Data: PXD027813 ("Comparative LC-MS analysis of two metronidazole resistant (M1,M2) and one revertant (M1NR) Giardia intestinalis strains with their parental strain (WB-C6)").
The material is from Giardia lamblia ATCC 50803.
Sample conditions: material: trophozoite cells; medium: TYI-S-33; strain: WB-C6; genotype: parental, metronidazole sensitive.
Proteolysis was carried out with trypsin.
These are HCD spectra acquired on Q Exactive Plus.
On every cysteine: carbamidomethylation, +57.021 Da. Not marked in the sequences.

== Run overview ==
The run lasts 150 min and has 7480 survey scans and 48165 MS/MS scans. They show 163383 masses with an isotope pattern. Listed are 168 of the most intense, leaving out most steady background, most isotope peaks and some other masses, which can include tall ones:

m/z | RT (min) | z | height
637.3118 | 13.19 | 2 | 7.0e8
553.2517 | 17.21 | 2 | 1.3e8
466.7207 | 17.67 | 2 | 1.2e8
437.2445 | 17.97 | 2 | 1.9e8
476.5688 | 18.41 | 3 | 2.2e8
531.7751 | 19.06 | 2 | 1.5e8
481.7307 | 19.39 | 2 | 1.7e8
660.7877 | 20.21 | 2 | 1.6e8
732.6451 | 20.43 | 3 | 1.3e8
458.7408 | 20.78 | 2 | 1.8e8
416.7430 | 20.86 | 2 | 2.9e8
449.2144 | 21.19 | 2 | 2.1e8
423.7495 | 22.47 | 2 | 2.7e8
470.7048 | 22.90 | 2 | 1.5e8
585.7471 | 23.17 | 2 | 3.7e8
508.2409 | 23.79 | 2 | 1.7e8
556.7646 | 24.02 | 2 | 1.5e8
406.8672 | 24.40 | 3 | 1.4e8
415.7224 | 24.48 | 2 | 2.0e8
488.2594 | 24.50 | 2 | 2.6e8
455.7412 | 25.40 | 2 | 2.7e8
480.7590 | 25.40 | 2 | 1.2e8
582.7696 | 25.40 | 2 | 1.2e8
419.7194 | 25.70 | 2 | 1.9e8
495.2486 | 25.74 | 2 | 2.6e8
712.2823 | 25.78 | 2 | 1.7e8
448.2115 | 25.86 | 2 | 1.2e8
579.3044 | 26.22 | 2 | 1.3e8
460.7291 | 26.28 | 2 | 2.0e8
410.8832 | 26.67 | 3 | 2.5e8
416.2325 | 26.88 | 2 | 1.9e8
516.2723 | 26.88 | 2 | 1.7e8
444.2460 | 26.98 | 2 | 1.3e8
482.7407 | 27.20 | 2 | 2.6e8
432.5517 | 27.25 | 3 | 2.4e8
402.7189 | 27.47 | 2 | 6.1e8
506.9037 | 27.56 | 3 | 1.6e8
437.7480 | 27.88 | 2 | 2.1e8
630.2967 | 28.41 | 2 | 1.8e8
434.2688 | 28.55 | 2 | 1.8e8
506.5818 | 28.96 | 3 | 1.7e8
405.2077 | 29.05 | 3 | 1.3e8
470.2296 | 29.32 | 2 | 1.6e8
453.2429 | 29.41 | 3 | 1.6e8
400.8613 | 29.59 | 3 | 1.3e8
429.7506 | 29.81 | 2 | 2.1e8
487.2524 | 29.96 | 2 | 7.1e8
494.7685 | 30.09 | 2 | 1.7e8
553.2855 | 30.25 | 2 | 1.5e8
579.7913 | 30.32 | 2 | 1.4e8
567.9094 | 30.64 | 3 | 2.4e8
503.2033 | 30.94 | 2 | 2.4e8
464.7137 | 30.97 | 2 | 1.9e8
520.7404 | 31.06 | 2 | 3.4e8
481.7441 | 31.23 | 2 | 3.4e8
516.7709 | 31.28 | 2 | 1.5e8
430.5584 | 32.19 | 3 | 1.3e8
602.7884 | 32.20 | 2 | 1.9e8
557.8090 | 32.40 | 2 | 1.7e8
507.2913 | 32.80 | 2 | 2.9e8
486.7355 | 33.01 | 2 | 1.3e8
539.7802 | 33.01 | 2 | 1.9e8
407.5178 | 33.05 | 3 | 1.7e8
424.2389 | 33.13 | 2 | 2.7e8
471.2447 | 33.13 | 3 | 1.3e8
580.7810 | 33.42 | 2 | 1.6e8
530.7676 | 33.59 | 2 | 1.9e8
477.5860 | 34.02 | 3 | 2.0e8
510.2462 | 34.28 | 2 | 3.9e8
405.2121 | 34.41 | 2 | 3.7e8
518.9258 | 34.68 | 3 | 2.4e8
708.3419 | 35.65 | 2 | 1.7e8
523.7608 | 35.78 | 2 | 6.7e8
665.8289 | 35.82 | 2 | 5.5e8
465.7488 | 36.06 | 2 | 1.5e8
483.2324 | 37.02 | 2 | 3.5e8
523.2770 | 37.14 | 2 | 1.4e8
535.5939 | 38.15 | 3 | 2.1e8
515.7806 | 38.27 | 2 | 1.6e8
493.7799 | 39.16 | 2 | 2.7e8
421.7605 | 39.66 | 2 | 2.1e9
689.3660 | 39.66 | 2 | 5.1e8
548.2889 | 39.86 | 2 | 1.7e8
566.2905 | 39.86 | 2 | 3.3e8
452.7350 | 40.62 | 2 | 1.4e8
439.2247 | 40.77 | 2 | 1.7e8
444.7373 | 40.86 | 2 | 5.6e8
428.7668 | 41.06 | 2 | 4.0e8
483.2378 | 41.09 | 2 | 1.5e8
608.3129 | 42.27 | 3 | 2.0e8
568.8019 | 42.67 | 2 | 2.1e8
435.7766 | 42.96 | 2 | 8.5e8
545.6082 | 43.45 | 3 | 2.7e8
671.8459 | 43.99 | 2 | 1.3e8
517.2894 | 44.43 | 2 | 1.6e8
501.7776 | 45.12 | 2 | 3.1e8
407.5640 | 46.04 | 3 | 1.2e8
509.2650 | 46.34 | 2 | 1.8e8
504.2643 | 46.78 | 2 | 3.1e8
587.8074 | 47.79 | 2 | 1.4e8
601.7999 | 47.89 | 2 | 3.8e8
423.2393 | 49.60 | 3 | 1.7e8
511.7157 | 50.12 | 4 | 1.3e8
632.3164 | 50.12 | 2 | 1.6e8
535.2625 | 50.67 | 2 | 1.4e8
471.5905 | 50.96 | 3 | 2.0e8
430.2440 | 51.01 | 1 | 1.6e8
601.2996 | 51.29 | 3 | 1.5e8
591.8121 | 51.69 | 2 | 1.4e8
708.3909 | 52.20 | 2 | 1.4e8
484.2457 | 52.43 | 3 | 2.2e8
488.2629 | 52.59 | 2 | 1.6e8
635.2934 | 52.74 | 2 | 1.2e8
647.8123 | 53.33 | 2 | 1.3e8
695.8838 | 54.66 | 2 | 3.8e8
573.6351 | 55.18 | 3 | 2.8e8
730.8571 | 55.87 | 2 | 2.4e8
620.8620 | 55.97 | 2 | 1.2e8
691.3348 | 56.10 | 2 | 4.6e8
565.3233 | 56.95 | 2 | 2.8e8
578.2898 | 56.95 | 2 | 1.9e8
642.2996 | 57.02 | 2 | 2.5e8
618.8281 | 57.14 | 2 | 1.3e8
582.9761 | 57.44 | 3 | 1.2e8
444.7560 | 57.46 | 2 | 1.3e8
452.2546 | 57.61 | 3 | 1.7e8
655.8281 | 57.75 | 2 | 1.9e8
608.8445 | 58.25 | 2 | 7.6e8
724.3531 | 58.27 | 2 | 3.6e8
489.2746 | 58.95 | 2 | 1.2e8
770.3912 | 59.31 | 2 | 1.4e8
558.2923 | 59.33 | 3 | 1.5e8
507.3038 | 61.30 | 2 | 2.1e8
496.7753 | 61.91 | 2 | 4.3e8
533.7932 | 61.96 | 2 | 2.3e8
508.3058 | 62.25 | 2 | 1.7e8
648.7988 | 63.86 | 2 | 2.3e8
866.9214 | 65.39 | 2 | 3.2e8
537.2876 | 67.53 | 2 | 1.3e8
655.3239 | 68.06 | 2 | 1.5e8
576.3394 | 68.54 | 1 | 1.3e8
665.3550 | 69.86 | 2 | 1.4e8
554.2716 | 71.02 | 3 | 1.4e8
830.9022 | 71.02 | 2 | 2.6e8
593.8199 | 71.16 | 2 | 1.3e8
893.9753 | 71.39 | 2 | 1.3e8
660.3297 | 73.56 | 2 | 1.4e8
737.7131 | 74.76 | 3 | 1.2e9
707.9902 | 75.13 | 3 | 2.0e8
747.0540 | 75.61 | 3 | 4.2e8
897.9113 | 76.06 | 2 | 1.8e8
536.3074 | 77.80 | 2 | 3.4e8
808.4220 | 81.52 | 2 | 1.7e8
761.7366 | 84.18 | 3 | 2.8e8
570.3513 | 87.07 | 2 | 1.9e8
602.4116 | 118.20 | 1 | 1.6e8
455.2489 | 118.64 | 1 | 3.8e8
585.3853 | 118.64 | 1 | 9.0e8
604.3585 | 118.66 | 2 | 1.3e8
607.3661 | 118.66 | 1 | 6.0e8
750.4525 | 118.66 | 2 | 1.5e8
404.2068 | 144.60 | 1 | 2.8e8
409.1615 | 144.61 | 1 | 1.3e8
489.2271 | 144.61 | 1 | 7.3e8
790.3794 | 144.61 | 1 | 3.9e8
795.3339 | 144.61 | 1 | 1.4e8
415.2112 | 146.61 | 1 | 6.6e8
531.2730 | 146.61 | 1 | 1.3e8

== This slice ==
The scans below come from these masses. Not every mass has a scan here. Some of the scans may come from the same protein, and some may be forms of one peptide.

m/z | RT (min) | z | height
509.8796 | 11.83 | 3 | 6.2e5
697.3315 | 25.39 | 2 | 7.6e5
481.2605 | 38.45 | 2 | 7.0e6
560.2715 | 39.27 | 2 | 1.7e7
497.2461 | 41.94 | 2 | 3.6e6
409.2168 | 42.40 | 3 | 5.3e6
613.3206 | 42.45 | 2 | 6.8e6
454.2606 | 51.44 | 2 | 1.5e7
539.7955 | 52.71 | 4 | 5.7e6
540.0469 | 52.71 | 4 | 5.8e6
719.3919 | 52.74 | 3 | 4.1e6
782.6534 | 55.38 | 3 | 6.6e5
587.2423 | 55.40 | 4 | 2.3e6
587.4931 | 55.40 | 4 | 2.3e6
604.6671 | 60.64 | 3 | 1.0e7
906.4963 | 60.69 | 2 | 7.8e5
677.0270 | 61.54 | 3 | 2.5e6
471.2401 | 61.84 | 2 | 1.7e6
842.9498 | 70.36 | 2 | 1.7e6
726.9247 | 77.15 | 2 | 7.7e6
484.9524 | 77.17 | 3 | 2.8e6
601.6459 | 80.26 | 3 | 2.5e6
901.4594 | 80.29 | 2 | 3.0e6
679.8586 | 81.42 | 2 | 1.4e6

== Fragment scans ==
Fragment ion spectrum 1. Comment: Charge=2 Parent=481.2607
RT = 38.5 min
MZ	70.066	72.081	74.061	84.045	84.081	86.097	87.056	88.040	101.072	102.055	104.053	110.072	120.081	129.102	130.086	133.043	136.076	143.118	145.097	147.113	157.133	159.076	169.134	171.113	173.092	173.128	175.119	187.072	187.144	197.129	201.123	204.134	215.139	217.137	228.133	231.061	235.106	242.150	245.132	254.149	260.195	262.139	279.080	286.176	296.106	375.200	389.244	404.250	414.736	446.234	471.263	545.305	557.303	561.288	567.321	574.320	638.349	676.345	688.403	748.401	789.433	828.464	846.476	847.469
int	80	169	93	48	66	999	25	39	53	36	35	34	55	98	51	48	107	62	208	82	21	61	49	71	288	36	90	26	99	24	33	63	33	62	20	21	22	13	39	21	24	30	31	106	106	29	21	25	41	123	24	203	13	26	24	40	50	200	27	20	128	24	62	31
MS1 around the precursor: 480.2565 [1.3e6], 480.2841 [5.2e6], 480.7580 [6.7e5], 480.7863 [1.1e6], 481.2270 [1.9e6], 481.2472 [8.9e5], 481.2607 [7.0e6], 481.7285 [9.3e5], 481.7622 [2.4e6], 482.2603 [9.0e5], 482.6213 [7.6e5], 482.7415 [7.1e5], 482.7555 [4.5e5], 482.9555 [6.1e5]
Matched peaks:
ion	m/z
y1 +R	175.12
y3 +AE	375.20
y4 +A	446.23
y5 +V	545.31
y6 +M	676.35
y7 +L	789.43
b2 +TA	173.09
b3 +L	286.18
a1	74.06
a2	145.10
int VA-CO	143.12
int VA	171.11
int LM-CO	217.14
int VAA	242.15
int LM	245.13
Imm-V	72.08
Imm-E-H2O	84.05
Imm-L/I	86.10
Imm-E	102.06
Imm-M	104.05
Top candidate: TALMVAAER (confidence 99%)
Source protein: Kinase, NEK (GL50803_0016824, A8BFX3)

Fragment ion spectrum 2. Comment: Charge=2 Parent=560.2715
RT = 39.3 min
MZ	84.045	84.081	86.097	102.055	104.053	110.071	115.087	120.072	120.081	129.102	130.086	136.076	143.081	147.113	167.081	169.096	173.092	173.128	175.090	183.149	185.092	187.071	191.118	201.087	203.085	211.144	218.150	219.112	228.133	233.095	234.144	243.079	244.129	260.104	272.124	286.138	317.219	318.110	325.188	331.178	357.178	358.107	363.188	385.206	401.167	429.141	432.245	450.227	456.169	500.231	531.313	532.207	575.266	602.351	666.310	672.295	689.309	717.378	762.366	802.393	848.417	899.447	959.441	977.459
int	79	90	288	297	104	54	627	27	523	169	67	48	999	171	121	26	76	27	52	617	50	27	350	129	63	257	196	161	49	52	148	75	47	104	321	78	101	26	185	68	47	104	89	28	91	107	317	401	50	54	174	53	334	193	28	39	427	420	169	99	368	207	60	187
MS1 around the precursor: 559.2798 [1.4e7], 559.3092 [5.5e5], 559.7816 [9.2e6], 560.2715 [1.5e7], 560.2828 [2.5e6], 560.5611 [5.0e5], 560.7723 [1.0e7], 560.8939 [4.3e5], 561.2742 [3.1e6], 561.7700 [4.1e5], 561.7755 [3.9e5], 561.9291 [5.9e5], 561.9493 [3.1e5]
Matched peaks:
ion	m/z
y1 +K	147.11
y2 +A	218.15
y3 +V	317.22
y4 +D	432.25
y5 +V	531.31
y6 +A	602.35
y7 +D	717.38
y8 +M	848.42
y9 +E	977.46
b2 +AA	143.08
b3 +E	272.12
y1-H2O	129.10
y1-NH3	130.09
y9-H2O	959.44
a2	115.09
a3	244.13
int DAV	286.14
int MDA	318.11
int AVDV	385.21
int DAVD	401.17
Imm-E-H2O	84.05
Imm-K-NH3	84.08
Imm-E	102.06
Imm-M	104.05
Top candidate: AAEMDAVDVAK (confidence 99%)
Source protein: Kinase, NEK (GL50803_0016824, A8BFX3)

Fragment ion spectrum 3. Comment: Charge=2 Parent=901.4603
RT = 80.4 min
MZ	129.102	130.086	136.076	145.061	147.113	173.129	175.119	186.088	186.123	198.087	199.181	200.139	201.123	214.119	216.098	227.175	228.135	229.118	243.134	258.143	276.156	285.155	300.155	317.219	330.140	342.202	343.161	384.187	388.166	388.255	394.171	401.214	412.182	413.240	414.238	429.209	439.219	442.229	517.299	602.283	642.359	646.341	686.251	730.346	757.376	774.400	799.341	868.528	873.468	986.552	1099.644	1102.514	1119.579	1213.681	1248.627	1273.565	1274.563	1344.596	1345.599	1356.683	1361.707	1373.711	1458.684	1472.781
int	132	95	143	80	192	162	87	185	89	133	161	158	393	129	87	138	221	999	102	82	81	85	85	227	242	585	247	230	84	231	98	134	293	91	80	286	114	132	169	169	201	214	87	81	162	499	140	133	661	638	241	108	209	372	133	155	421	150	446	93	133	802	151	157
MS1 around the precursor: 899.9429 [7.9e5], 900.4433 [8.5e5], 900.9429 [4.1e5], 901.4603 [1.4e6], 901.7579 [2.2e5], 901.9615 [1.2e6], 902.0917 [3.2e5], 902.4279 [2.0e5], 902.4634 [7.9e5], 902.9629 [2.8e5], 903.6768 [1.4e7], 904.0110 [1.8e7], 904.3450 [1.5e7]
Matched peaks:
ion	m/z
y1 +K	147.11
y3 +GL	317.22
y4 +A	388.26
y5 +E	517.30
y6 +E	646.34
y7 +Q	774.40
y8 +V	873.47
y9 +L	986.55
y10 +L	1099.64
y11 +N	1213.68
y12 +C	1373.71
y13 +V	1472.78
b2 +GS	145.06
b3 +A	216.10
b4 +N	330.14
b5 +V	429.21
y1-H2O	129.10
y1-NH3	130.09
y7-NH3	757.38
y12-NH3	1356.68
b3-H2O	198.09
b5-NH3	412.18
b7-NH3	686.25
b8-NH3	799.34
a5	401.21
int AN	186.09
int NV-CO	186.12
int LL-CO	199.18
int NL-CO	200.14
int NV	214.12
int LL	227.18
int NL	228.14
int ANV	285.16
int CNL	388.17
Top candidate: GSANVCNLLVQEEAGLK (confidence 99%)
Source protein: Kinase, NEK (GL50803_0016824, A8BFX3)
Probable co-eluting peptide: VELLAGDEELQYYEK (2+), giving b2 229.12, y2 276.16, b3 342.20, y3 439.22, y4 602.28, y5 730.35, y10 1273.57, y11 1344.60

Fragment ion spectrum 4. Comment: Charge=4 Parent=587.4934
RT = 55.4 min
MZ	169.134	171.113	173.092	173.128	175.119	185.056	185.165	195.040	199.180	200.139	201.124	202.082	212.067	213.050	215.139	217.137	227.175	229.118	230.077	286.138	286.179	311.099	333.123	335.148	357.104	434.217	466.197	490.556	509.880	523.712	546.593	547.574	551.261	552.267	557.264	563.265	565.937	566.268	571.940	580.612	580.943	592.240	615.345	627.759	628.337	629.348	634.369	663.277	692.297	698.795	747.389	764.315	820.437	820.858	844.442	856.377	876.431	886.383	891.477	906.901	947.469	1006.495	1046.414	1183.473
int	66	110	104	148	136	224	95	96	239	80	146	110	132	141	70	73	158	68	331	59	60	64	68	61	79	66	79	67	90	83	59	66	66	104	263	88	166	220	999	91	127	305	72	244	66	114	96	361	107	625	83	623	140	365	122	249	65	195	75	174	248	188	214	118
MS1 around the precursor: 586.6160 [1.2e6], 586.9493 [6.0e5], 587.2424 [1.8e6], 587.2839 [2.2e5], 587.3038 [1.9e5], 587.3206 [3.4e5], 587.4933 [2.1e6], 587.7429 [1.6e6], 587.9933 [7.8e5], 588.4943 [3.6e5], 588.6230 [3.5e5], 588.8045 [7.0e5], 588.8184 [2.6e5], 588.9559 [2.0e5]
Matched peaks:
ion	m/z
y1 +R	175.12
y2 +C	335.15
y3 +V	434.22
y4 +E	563.27
y5 +E	692.30
y7 +GH	886.38
y8 +C	1046.41
y8²⁺	523.71
y9 +H	1183.47
y9²⁺	592.24
y10²⁺ +A	627.76
y11²⁺ +A	663.28
y12²⁺ +A	698.80
y12³⁺	466.20
y13²⁺ +M	764.32
y13³⁺	509.88
y14²⁺ +L	820.86
y14³⁺	547.57
y15²⁺ +A	856.38
y16²⁺ +T	906.90
b2 +DN	230.08
b2-H2O	212.07
b2-NH3	213.05
b4-NH3	357.10
a2	202.08
int TA	173.09
int EV-CO	201.12
int EV	229.12
int TAL	286.18
int CTA	333.12
Top candidate: DNSGCTALMAAAHCGHEEVCR with an M+1 precursor (confidence 99%)
Source protein: Kinase, NEK (GL50803_0016824, A8BFX3)

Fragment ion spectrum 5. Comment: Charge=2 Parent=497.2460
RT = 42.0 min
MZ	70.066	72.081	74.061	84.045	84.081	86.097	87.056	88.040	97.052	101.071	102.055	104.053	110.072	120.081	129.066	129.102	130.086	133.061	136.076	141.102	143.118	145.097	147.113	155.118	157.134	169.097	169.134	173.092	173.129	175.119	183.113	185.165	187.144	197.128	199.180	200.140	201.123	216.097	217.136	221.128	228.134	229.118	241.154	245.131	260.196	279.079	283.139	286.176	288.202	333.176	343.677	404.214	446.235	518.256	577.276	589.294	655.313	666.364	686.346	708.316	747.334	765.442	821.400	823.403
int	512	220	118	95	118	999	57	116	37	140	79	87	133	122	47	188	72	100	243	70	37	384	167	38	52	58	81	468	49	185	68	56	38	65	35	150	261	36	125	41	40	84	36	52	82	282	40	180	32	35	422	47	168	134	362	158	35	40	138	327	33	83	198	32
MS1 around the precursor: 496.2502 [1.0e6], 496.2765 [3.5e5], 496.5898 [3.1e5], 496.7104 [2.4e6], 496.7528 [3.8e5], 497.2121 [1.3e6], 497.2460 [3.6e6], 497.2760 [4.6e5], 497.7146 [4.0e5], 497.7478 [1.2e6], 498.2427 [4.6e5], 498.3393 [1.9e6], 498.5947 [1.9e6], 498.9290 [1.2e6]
Matched peaks:
ion	m/z
y1 +R	175.12
y4 +AAE	446.24
y5 +M	577.28
y6 +M	708.32
y7 +L	821.40
b2 +TA	173.09
b3 +L	286.18
a1	74.06
a2	145.10
Imm-E-H2O	84.05
Imm-L/I	86.10
Imm-E	102.06
Imm-M	104.05
Top candidate: TALMMAAER (confidence 99%)
Source protein: Kinase, NEK (GL50803_0016824, A8BFX3)

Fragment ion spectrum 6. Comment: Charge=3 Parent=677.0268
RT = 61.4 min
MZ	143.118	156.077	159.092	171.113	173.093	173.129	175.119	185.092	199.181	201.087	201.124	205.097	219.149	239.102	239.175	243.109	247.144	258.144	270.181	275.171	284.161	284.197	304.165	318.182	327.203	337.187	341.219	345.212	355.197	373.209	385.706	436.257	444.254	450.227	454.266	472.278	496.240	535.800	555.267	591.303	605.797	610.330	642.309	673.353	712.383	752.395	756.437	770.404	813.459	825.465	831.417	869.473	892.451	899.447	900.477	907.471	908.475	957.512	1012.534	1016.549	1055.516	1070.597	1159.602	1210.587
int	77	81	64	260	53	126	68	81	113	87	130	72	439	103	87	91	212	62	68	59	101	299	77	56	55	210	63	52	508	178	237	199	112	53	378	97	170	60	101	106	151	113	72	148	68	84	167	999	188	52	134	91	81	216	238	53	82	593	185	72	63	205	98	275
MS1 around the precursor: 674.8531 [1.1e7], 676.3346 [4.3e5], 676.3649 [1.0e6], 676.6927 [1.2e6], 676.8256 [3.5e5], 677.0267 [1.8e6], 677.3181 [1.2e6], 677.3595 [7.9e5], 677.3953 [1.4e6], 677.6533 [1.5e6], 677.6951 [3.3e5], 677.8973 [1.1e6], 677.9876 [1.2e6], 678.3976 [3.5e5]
Matched peaks:
ion	m/z
y2 +QK	275.17
y6	673.35
y7 +P	770.40
y7²⁺	385.71
y8 +V	869.47
y9 +F	1016.55
y14²⁺	752.40
b2 +AE	201.09
b9	899.45
b9²⁺	450.23
b10 +I	1012.53
b11 +F	1159.60
y2-NH3	258.14
a2	173.09
int PSV	284.16
int EKP-H2O	337.19
int EKP	355.20
int EKPV	454.27
int PPSVD	496.24
Top candidate: AEKPVTDSAIFVPPSVDQK with an M+1 precursor (confidence 90%)
Source protein: Kinase, NEK (GL50803_0016824, A8BFX3)

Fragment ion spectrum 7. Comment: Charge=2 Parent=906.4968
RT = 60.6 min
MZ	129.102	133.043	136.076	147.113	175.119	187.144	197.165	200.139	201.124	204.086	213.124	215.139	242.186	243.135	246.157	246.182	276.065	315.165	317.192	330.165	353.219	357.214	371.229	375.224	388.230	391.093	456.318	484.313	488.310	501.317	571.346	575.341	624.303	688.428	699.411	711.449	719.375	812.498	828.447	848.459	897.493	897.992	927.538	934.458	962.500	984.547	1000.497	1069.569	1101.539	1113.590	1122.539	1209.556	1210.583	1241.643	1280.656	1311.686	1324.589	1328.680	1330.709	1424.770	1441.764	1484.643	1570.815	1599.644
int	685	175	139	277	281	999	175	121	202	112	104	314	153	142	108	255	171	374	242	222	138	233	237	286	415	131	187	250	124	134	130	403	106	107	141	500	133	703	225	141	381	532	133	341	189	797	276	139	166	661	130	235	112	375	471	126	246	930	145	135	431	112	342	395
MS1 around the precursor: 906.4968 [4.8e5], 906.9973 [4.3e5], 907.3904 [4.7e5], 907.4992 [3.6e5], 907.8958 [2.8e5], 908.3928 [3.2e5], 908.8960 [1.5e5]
Matched peaks:
ion	m/z
y1 +R	175.12
y2 +A	246.16
y3 +A	317.19
y4 +A	388.23
y5 +I	501.32
y7 +PL	711.45
y8 +T	812.50
y9 +D	927.54
y10 +G	984.55
y11 +E	1113.59
y12 +Q	1241.64
y13 +S	1328.68
y14 +L	1441.76
y15 +E	1570.82
b2 +KI	242.19
b3 +E	371.23
b4 +L	484.31
b5 +S	571.35
b6 +Q	699.41
b7 +E	828.45
b9 +GD	1000.50
b10 +T	1101.54
b12 +PL	1311.69
b13 +I	1424.77
b3-H2O	353.22
a4	456.32
parent-H2O²⁺	897.49
parent-NH3²⁺	897.99
int LS	201.12
int IE	243.14
Top candidate: KIELSQEGDTPLIAAAR (confidence 99%)
Source protein: Kinase, NEK (GL50803_0016824, A8BFX3)
Probable co-eluting peptide: TIDCDSCNCLSIEVK (2+), giving y1 147.11, b2 215.14, y2 246.18, b3 330.17, y3 375.22, y4 488.31, y5 575.34, y6 688.43, y7 848.46, y8 962.50, y10 1209.56, y11 1324.59, y13 1599.64

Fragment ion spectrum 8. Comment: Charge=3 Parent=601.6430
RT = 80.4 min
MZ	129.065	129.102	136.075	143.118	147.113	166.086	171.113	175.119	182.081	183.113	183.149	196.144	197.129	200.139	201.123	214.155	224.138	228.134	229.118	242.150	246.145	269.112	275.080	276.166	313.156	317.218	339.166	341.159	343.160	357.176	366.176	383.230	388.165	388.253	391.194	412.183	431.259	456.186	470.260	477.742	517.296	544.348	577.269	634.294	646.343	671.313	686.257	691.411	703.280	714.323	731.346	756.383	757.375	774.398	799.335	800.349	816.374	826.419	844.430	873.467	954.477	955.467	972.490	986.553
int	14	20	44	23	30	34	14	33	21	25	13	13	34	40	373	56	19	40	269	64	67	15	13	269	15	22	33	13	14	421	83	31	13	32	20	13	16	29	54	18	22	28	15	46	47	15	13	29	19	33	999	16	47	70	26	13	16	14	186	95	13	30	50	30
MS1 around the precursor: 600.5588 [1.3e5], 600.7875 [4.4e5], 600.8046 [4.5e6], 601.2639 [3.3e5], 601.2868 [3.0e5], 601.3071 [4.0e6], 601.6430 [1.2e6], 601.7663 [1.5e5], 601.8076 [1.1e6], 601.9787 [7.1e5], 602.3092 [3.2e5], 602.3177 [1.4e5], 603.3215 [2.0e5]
Matched peaks:
ion	m/z
y1 +K	147.11
y3 +GL	317.22
y4 +A	388.25
y5 +E	517.30
y6 +E	646.34
y7 +Q	774.40
y8 +V	873.47
y9 +L	986.55
b7	703.28
b8 +L	816.37
y1-H2O	129.10
y7-H2O	756.38
y7-NH3	757.38
b5-NH3	412.18
b7-NH3	686.26
b8-NH3	799.34
Top candidate: GSANVCNLLVQEEAGLK with an M+1 precursor (confidence 90%)
Source protein: Kinase, NEK (GL50803_0016824, A8BFX3)

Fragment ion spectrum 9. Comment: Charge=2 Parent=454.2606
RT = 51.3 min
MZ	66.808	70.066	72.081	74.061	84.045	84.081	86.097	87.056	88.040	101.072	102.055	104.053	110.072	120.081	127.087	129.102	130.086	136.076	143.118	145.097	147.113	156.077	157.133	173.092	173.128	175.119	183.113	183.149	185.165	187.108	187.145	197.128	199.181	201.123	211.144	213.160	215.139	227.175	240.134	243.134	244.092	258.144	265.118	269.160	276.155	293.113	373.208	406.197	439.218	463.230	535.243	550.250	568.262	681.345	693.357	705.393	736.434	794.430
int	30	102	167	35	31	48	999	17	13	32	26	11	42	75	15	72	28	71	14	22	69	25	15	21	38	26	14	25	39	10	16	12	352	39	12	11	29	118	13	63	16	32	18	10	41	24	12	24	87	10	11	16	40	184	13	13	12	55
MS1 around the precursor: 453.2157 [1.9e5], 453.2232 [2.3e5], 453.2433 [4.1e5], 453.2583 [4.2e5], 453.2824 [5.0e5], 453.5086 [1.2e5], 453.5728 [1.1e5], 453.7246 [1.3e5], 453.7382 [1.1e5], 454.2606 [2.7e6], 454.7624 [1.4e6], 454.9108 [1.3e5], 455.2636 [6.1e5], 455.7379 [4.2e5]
Matched peaks:
ion	m/z
y1 +K	147.11
y2 +E	276.16
y3 +Y	439.22
y4 +E	568.26
y5 +L	681.35
y6 +L	794.43
b2 +LL	227.18
y1-H2O	129.10
y1-NH3	130.09
y2-H2O	258.14
y4-H2O	550.25
a2	199.18
int LE-CO	215.14
int LE	243.13
int EY-CO	265.12
int EY	293.11
int LEY	406.20
int LEYE	535.24
Imm-E-H2O	84.05
Imm-K-NH3	84.08
Imm-L/I	86.10
Imm-E	102.06
Imm-Y	136.08
Top candidate: LLLEYEK (confidence 85%); alternatively ILLEYEK (confidence 10%)
Leucine and isoleucine cannot be told apart here.
Source protein: Kinase, NEK (GL50803_0016824, A8BFX3)

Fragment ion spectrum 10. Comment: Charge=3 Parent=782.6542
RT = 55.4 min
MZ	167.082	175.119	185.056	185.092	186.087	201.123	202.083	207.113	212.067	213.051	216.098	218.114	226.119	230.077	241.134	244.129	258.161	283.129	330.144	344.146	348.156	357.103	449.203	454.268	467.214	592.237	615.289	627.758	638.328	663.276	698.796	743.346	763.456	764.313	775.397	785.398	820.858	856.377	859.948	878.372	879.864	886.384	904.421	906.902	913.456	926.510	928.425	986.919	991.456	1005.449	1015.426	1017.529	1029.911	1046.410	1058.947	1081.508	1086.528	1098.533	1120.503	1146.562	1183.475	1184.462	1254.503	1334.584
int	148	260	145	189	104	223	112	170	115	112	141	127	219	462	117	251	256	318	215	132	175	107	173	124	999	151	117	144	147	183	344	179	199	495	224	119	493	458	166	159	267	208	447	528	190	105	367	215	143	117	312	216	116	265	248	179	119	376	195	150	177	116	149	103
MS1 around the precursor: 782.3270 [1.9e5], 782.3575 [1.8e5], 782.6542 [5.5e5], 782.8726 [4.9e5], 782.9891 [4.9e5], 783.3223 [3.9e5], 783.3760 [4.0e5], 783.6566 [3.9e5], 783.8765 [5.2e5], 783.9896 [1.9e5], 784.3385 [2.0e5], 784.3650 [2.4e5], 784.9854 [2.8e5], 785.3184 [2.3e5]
Matched peaks:
ion	m/z
y1 +R	175.12
y7	886.38
y8 +C	1046.41
y9 +H	1183.48
y9²⁺	592.24
y10 +A	1254.50
y10²⁺	627.76
y11²⁺ +A	663.28
y12²⁺ +A	698.80
y13²⁺ +M	764.31
y14²⁺ +L	820.86
y15²⁺ +A	856.38
y16²⁺ +T	906.90
y17²⁺ +C	986.92
y18²⁺ +G	1015.43
y19²⁺ +S	1058.95
b2 +DN	230.08
b2-H2O	212.07
b2-NH3	213.05
b4-NH3	357.10
a2	202.08
Top candidate: DNSGCTALMAAAHCGHEEVCR (confidence 99%)
Source protein: Kinase, NEK (GL50803_0016824, A8BFX3)

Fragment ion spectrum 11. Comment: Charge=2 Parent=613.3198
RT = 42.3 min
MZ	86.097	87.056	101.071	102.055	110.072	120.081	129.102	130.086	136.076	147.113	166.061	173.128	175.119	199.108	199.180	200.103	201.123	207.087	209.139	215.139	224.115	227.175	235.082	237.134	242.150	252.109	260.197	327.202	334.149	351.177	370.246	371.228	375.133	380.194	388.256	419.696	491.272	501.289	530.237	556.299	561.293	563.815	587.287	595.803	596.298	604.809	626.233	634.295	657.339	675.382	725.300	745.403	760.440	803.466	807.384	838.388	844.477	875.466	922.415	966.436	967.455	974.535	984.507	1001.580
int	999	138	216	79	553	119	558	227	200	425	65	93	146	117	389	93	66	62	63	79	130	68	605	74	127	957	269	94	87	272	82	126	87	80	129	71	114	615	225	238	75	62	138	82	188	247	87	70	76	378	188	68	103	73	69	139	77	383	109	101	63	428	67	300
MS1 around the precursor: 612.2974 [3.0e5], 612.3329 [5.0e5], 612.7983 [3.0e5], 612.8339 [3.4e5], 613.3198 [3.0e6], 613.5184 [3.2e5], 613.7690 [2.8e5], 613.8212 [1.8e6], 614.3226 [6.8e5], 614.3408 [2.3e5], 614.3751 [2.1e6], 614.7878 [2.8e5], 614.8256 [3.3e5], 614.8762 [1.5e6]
Matched peaks:
ion	m/z
y1 +K	147.11
y2 +L	260.20
y3 +Q	388.26
y6 +CVL	760.44
y7 +D	875.47
y8 +V	974.54
y9²⁺ +H	556.30
b2 +NH	252.11
b3 +V	351.18
b5 +DC	626.23
b6 +V	725.30
b7 +L	838.39
b7²⁺	419.70
y1-H2O	129.10
y1-NH3	130.09
y3-H2O	370.25
y3-NH3	371.23
b2-NH3	235.08
b3-NH3	334.15
a1	87.06
a2	224.12
parent-NH3²⁺	604.81
int HV-CO	209.14
int HV	237.13
int LQ	242.15
int VDC	375.13
Imm-L/I	86.10
Imm-Q	101.07
Imm-H	110.07
Top candidate: NHVDCVLQLK (confidence 99%)
Source protein: Kinase, NEK (GL50803_0016824, A8BFX3)

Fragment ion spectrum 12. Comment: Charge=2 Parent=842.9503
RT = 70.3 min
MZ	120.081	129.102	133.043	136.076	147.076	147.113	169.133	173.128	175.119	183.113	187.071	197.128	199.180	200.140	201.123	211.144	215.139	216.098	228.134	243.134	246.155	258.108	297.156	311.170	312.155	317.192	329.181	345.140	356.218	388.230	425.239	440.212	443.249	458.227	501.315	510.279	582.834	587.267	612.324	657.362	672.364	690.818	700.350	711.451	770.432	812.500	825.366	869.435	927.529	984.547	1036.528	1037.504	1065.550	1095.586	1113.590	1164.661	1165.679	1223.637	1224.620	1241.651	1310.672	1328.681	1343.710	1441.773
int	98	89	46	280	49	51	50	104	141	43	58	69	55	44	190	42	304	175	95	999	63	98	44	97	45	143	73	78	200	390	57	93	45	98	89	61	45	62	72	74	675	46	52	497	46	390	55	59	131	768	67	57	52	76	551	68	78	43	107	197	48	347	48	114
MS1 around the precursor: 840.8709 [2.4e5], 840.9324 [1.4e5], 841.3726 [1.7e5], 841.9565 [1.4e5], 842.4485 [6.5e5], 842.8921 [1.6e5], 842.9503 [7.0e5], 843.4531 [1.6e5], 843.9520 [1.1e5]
Matched peaks:
ion	m/z
y1 +R	175.12
y2 +A	246.16
y3 +A	317.19
y4 +A	388.23
y5 +I	501.32
y7 +PL	711.45
y8 +T	812.50
y9 +D	927.53
y10 +G	984.55
y11 +E	1113.59
y12 +Q	1241.65
y13 +S	1328.68
y14 +L	1441.77
b2 +IE	243.13
b3 +L	356.22
b4 +S	443.25
b6 +QE	700.35
y11-H2O	1095.59
y12-H2O	1223.64
y12-NH3	1224.62
y12-H2O²⁺	612.32
y13-H2O	1310.67
b4-H2O	425.24
a2	215.14
int LS-CO	173.13
int LS-H2O	183.11
int EG	187.07
int LS	201.12
int PL	211.14
int SQ	216.10
int QE	258.11
int LSQ-H2O	311.17
int LSQ	329.18
int SQE	345.14
int ELSQ	458.23
Top candidate: IELSQEGDTPLIAAAR with an M+1 precursor (confidence 99%)
Source protein: Kinase, NEK (GL50803_0016824, A8BFX3)

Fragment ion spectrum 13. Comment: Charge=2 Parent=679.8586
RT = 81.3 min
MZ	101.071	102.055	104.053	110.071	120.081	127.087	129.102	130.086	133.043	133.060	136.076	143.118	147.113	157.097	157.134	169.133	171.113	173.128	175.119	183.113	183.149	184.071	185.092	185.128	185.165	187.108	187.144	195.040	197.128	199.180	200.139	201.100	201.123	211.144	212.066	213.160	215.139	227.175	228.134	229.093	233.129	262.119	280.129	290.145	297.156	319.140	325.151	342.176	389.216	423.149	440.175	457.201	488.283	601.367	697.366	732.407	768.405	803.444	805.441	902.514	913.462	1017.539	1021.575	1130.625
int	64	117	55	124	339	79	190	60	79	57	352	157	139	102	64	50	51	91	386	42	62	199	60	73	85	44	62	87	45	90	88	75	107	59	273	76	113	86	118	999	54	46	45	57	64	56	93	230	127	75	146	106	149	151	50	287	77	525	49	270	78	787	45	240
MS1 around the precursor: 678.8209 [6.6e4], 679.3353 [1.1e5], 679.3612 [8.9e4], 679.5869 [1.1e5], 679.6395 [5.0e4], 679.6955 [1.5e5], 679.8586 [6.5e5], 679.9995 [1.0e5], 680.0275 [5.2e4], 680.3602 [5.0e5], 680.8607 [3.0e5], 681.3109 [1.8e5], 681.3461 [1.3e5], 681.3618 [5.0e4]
Matched peaks:
ion	m/z
y1 +R	175.12
y2 +D	290.15
y3 +V	389.22
y4 +V	488.28
y5 +L	601.37
y6 +M	732.41
y7 +A	803.44
y8 +V	902.51
y9 +D	1017.54
y10 +I	1130.63
b2 +NN	229.09
b3 +I	342.18
b4 +D	457.20
b2-NH3	212.07
b3-NH3	325.15
b4-NH3	440.18
a2	201.10
int VA-CO	143.12
int VA	171.11
int LV-CO	185.17
int NI-CO	200.14
int LV	213.16
int NI	228.13
Imm-M	104.05
Top candidate: NNIDVAMLVVDR (confidence 99%)
Source protein: Kinase, NEK (GL50803_0016824, A8BFX3)

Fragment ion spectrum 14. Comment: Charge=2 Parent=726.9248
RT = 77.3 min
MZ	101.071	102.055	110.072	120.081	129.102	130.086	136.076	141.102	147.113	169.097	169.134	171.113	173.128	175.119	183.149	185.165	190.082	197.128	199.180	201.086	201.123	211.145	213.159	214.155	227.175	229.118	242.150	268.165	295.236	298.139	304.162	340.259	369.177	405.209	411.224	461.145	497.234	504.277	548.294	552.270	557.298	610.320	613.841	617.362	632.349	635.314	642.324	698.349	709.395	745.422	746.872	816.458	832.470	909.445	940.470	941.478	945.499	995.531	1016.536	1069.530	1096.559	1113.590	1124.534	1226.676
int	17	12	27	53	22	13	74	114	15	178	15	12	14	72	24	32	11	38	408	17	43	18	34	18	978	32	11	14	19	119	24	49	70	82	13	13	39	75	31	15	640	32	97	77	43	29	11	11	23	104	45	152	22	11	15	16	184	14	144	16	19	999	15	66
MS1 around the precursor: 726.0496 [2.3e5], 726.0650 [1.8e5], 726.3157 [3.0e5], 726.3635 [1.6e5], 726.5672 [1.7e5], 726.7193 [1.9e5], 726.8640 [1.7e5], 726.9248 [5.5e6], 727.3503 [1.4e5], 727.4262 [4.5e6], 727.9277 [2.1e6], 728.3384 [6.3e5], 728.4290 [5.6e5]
Matched peaks:
ion	m/z
y1 +R	175.12
y2 +E	304.16
y3 +T	405.21
y4 +V	504.28
y5 +L	617.36
y6 +Q	745.42
y7 +A	816.46
y8 +E	945.50
y9 +A	1016.54
y10 +P	1113.59
y10²⁺	557.30
y11 +I	1226.68
y11²⁺	613.84
b2 +IL	227.18
b3 +I	340.26
y10-NH3	1096.56
y10-H2O²⁺	548.29
a2	199.18
int PA-CO	141.10
int PA	169.10
int VT-CO	173.13
int IP-CO	183.15
int LV-CO	185.17
int AE	201.09
int VT	201.12
int IP	211.15
int LV	213.16
int QL-CO	214.16
int QL	242.15
int PAE	298.14
int PAEA	369.18
int IPAE	411.22
int PAEAQ	497.23
int PAEAQL	610.32
Imm-Q	101.07
Imm-E	102.06
Top candidate: ILIPAEAQLVTER (confidence 99%)
Source protein: Kinase, NEK (GL50803_0016824, A8BFX3)

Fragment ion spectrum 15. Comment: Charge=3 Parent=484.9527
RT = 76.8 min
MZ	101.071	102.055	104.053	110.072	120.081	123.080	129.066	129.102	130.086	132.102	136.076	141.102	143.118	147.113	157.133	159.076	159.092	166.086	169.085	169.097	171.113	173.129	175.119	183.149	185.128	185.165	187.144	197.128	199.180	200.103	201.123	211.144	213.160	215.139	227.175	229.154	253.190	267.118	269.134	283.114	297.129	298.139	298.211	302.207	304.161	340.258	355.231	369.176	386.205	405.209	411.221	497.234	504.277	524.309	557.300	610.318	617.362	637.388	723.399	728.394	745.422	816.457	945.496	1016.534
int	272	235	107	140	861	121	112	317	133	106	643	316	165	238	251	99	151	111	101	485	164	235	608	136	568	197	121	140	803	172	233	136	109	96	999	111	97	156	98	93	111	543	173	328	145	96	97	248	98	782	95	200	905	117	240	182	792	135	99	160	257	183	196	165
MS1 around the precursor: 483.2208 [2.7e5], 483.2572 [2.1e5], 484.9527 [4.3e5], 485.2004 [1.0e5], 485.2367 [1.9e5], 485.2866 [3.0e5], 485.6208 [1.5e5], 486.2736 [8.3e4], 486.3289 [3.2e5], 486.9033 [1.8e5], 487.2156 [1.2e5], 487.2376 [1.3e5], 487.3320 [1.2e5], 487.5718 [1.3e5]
The same neutral mass as scan 14, in a different charge state and at about the same time. The peaks in common include scan 14's y3, y4, y5, y6, y7, y8, y9 and y10²⁺.
Matched peaks:
ion	m/z
y1 +R	175.12
y2 +E	304.16
y3 +T	405.21
y4 +V	504.28
y5 +L	617.36
y6 +Q	745.42
y7 +A	816.46
y8 +E	945.50
y9 +A	1016.53
y10²⁺ +P	557.30
b2 +IL	227.18
b3 +I	340.26
b6 +PAE	637.39
y6-NH3	728.39
a2	199.18
int PAE	298.14
int PAEA	369.18
int IPAE	411.22
int PAEAQ	497.23
int PAEAQL	610.32
Imm-Q	101.07
Imm-E	102.06
Top candidate: ILIPAEAQLVTER (confidence 99%)
Source protein: Kinase, NEK (GL50803_0016824, A8BFX3)

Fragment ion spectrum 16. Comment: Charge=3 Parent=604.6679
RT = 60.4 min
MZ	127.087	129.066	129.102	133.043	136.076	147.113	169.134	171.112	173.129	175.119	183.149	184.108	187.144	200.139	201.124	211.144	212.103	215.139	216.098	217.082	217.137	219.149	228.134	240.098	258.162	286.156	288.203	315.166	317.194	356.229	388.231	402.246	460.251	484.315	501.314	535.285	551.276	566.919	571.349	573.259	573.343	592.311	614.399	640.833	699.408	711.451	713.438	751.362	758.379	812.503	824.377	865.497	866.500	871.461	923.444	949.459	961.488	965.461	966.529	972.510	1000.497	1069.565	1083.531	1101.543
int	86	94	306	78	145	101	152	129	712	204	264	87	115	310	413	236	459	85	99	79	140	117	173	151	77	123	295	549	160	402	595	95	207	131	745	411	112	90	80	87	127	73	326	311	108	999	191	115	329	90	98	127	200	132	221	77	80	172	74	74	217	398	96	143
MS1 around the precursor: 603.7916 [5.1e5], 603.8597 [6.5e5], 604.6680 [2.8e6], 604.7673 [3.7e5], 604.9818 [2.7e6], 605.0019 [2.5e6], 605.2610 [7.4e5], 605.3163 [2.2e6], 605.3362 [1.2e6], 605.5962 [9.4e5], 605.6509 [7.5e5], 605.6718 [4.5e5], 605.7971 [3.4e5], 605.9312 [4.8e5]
The same neutral mass as scan 7, at another charge and at about the same time. Shared peaks include that scan's b9, b10, y1, y3, y4, y5, y7 and y8.
Matched peaks:
ion	m/z
y1 +R	175.12
y3 +AA	317.19
y4 +A	388.23
y5 +I	501.31
y6 +L	614.40
y7 +P	711.45
y7²⁺	356.23
y8 +T	812.50
b4	484.32
b5 +S	571.35
b6 +Q	699.41
b9 +EGD	1000.50
b10 +T	1101.54
b10²⁺	551.28
b10-H2O	1083.53
Top candidate: KIELSQEGDTPLIAAAR (confidence 99%)
Source protein: Kinase, NEK (GL50803_0016824, A8BFX3)

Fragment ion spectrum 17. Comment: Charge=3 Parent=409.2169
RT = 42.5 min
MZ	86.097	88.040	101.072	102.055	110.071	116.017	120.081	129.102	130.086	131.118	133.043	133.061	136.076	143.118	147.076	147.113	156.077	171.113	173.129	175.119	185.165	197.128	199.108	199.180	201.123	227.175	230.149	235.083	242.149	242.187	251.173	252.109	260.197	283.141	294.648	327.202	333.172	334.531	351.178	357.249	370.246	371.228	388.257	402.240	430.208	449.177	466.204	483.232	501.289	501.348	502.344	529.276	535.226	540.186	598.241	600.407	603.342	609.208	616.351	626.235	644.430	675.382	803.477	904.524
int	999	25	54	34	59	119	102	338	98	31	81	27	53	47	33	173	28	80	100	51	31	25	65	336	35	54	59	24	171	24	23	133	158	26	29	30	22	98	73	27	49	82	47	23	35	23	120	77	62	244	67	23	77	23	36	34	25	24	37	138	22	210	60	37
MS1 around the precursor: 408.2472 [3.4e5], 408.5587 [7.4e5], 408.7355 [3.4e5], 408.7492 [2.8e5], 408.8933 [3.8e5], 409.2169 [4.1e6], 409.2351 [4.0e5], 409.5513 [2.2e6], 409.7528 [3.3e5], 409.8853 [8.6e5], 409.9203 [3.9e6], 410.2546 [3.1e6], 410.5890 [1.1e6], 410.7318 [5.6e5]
The same neutral mass as scan 11, in a different charge state and at about the same time. Shared peaks include that scan's b2, b3, b5, y1, y2 and y3.
Matched peaks:
ion	m/z
y1 +K	147.11
y2 +L	260.20
y3 +Q	388.26
y4²⁺ +L	251.17
y5 +V	600.41
b2 +NH	252.11
b3 +V	351.18
b4 +D	466.20
b5 +C	626.24
y1-H2O	129.10
y1-NH3	130.09
y2-H2O	242.19
y3-H2O	370.25
y3-NH3	371.23
b2-NH3	235.08
b4-NH3	449.18
b5-NH3	609.21
a5	598.24
int LQ	242.15
Imm-L/I	86.10
Imm-D	88.04
Imm-Q	101.07
Imm-H	110.07
Imm-C(cam)	133.04
Top candidate: NHVDCVLQLK (confidence 99%)
Source protein: Kinase, NEK (GL50803_0016824, A8BFX3)

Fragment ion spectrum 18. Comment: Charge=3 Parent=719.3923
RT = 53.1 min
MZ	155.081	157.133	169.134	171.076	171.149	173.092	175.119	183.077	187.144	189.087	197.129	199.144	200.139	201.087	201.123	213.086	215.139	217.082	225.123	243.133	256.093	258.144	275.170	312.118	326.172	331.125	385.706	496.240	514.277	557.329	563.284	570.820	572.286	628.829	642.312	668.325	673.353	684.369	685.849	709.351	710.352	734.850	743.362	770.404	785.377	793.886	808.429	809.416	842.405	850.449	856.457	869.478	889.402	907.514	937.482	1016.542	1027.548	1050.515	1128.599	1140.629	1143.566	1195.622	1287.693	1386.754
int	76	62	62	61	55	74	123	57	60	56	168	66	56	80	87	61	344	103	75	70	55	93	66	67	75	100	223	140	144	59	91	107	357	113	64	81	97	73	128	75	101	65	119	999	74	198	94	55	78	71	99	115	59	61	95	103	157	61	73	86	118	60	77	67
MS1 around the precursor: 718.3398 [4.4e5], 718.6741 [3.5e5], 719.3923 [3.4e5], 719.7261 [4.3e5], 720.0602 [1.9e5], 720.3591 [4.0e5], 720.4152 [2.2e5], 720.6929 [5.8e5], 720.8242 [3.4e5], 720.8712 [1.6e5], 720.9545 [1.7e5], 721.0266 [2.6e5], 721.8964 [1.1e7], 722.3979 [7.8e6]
Matched peaks:
ion	m/z
y2 +QK	275.17
y6	673.35
y7 +P	770.40
y7²⁺	385.71
y9 +FV	1016.54
y16²⁺	850.45
b2 +KA	200.14
b8	869.48
b10 +SA	1027.55
b10²⁺	514.28
b11 +I	1140.63
b11²⁺	570.82
b12 +F	1287.69
b13 +V	1386.75
y2-NH3	258.14
int PPSVD	496.24
Top candidate: KAEKPVTDSAIFVPPSVDQK (confidence 90%)
Source protein: Kinase, NEK (GL50803_0016824, A8BFX3)

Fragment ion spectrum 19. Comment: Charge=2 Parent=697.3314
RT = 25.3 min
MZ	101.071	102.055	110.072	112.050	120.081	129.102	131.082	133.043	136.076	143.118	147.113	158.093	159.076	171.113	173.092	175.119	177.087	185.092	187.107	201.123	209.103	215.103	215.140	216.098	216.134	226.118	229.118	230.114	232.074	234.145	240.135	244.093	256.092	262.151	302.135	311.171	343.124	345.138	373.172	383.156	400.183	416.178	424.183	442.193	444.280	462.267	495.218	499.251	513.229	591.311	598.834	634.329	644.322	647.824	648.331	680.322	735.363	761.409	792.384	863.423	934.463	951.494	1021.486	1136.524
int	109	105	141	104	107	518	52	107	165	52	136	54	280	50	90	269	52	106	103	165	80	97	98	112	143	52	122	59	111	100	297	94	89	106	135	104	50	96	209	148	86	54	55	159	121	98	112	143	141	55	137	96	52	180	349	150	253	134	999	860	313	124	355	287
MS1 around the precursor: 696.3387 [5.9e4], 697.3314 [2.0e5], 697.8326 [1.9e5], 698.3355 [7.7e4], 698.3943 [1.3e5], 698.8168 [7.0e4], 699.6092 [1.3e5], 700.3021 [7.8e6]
Matched peaks:
ion	m/z
y1 +R	175.12
y2 +S	262.15
y4 +TV	462.27
y5 +E	591.31
y6 +G	648.33
y7 +S	735.36
y8 +G	792.38
y9 +A	863.42
y10 +A	934.46
y11 +S	1021.49
y12 +D	1136.52
b2 +AS	159.08
b4 +VD	373.17
y1-NH3	158.09
b3-H2O	240.14
b5-H2O	442.19
b6-H2O	513.23
a2	131.08
int SV	187.11
int TV	201.12
int VD	215.10
int AGS	216.10
int SAA	230.11
int SVD	302.14
int DSAA	345.14
Imm-E	102.06
Top candidate: ASVDSAAGSGETVSR (confidence 99%)
Source protein: Uncharacterized protein (GL50803_009007, A8BLJ3)

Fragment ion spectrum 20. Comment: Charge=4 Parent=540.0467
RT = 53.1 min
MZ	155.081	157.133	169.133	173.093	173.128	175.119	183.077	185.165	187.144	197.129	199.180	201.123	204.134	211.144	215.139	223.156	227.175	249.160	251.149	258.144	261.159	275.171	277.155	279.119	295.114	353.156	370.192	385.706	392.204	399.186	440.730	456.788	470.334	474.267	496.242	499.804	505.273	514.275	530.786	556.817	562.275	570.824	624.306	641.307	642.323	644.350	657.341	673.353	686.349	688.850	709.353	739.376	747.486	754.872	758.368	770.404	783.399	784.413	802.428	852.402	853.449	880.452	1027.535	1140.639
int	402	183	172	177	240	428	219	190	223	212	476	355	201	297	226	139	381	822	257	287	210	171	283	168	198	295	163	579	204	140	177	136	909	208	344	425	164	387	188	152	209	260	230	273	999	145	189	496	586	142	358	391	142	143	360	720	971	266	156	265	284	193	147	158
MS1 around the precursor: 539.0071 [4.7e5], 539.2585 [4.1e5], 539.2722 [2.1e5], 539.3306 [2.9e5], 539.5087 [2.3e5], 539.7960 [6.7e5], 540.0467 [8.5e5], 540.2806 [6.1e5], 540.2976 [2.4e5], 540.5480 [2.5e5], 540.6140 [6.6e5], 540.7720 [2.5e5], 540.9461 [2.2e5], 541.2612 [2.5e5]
Matched peaks:
ion	m/z
y2 +QK	275.17
y6	673.35
y7 +P	770.40
y7²⁺	385.71
b10	1027.54
b10²⁺	514.28
b12²⁺ +IF	644.35
y2-NH3	258.14
b10-H2O²⁺	505.27
Top candidate: KAEKPVTDSAIFVPPSVDQK with an M+1 precursor (confidence 90%)
Source protein: Kinase, NEK (GL50803_0016824, A8BFX3)

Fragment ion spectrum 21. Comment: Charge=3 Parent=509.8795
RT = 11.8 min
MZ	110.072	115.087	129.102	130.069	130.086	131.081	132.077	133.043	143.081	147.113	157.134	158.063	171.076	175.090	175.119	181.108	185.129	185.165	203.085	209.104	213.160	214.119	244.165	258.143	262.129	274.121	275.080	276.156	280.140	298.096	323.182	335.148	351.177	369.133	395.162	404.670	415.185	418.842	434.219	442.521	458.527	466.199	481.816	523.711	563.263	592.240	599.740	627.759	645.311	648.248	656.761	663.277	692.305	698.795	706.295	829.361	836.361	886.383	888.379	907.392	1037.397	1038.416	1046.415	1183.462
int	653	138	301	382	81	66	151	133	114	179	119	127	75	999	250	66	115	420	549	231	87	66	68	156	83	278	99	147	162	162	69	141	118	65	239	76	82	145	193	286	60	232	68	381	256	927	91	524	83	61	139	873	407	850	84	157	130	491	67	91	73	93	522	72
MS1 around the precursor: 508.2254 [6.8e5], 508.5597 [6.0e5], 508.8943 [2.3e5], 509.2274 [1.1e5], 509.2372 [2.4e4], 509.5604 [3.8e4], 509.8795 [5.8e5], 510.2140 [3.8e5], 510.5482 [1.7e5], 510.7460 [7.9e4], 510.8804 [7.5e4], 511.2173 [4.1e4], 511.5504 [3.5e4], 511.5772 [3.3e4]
Against scan 10, this peptide measures about 818.32 Da lighter. Recurring here: that scan's y1, y7, y8, y9, y9²⁺, y10²⁺, y11²⁺ and y12²⁺.
Matched peaks:
ion	m/z
y1 +R	175.12
y2 +C	335.15
y3 +V	434.22
y4 +E	563.26
y5 +E	692.31
y6 +H	829.36
y6²⁺	415.19
y7 +G	886.38
y8 +C	1046.42
y8²⁺	523.71
y9 +H	1183.46
y9²⁺	592.24
y10²⁺ +A	627.76
y10³⁺	418.84
y11²⁺ +A	663.28
y11³⁺	442.52
y12²⁺ +A	698.80
y12³⁺	466.20
b2 +MA	203.09
b3 +A	274.12
a2	175.09
int AA-CO	115.09
int AA	143.08
int AH-CO	181.11
int AH	209.10
int AAA	214.12
int AAH	280.14
int HC	298.10
int AAAH	351.18
int AHC	369.13
Imm-H	110.07
Imm-C(cam)	133.04
Top candidate: MAAAHCGHEEVCR (confidence 99%)
Source protein: Kinase, NEK (GL50803_0016824, A8BFX3)

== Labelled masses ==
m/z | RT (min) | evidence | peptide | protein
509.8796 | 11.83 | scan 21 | MAAAHCGHEEVCR | Kinase, NEK (A8BFX3)
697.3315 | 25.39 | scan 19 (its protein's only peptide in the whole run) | ASVDSAAGSGETVSR | Uncharacterized protein (A8BLJ3) (rests on one peptide)
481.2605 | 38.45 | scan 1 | TALMVAAER | Kinase, NEK (A8BFX3)
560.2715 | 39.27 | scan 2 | AAEMDAVDVAK | Kinase, NEK (A8BFX3)
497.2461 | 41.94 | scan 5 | TALMMAAER | Kinase, NEK (A8BFX3)
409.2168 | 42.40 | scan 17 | NHVDCVLQLK | Kinase, NEK (A8BFX3)
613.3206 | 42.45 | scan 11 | NHVDCVLQLK | Kinase, NEK (A8BFX3)
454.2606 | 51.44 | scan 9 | LLLEYEK | Kinase, NEK (A8BFX3)
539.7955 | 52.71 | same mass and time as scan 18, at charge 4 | KAEKPVTDSAIFVPPSVDQK | Kinase, NEK (A8BFX3)
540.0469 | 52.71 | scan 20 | KAEKPVTDSAIFVPPSVDQK with an M+1 precursor | Kinase, NEK (A8BFX3)
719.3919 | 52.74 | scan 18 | KAEKPVTDSAIFVPPSVDQK | Kinase, NEK (A8BFX3)
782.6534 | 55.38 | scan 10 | DNSGCTALMAAAHCGHEEVCR | Kinase, NEK (A8BFX3)
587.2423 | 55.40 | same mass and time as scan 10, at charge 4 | DNSGCTALMAAAHCGHEEVCR | Kinase, NEK (A8BFX3)
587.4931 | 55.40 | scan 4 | DNSGCTALMAAAHCGHEEVCR with an M+1 precursor | Kinase, NEK (A8BFX3)
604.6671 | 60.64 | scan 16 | KIELSQEGDTPLIAAAR | Kinase, NEK (A8BFX3)
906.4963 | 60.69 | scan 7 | KIELSQEGDTPLIAAAR | Kinase, NEK (A8BFX3)
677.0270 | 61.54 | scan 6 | AEKPVTDSAIFVPPSVDQK with an M+1 precursor | Kinase, NEK (A8BFX3)
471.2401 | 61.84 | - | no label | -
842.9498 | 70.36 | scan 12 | IELSQEGDTPLIAAAR with an M+1 precursor | Kinase, NEK (A8BFX3)
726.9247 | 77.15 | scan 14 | ILIPAEAQLVTER | Kinase, NEK (A8BFX3)
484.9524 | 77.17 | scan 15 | ILIPAEAQLVTER | Kinase, NEK (A8BFX3)
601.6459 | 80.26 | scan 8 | GSANVCNLLVQEEAGLK with an M+1 precursor | Kinase, NEK (A8BFX3)
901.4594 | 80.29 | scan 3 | GSANVCNLLVQEEAGLK | Kinase, NEK (A8BFX3)
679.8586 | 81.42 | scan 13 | NNIDVAMLVVDR | Kinase, NEK (A8BFX3)

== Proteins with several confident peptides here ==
- Scans 1, 2, 3, 4, 5, 6, 7, 8, 9, 10, 11, 12, 13, 14, 15, 16, 17, 18, 20 and 21: 14 peptides of Kinase, NEK (GL50803_0016824, A8BFX3). These scans cover residues 358-394, 433-439, 469-481, 515-533, 612-632, 648-658 and 692-729 of its 823 residues.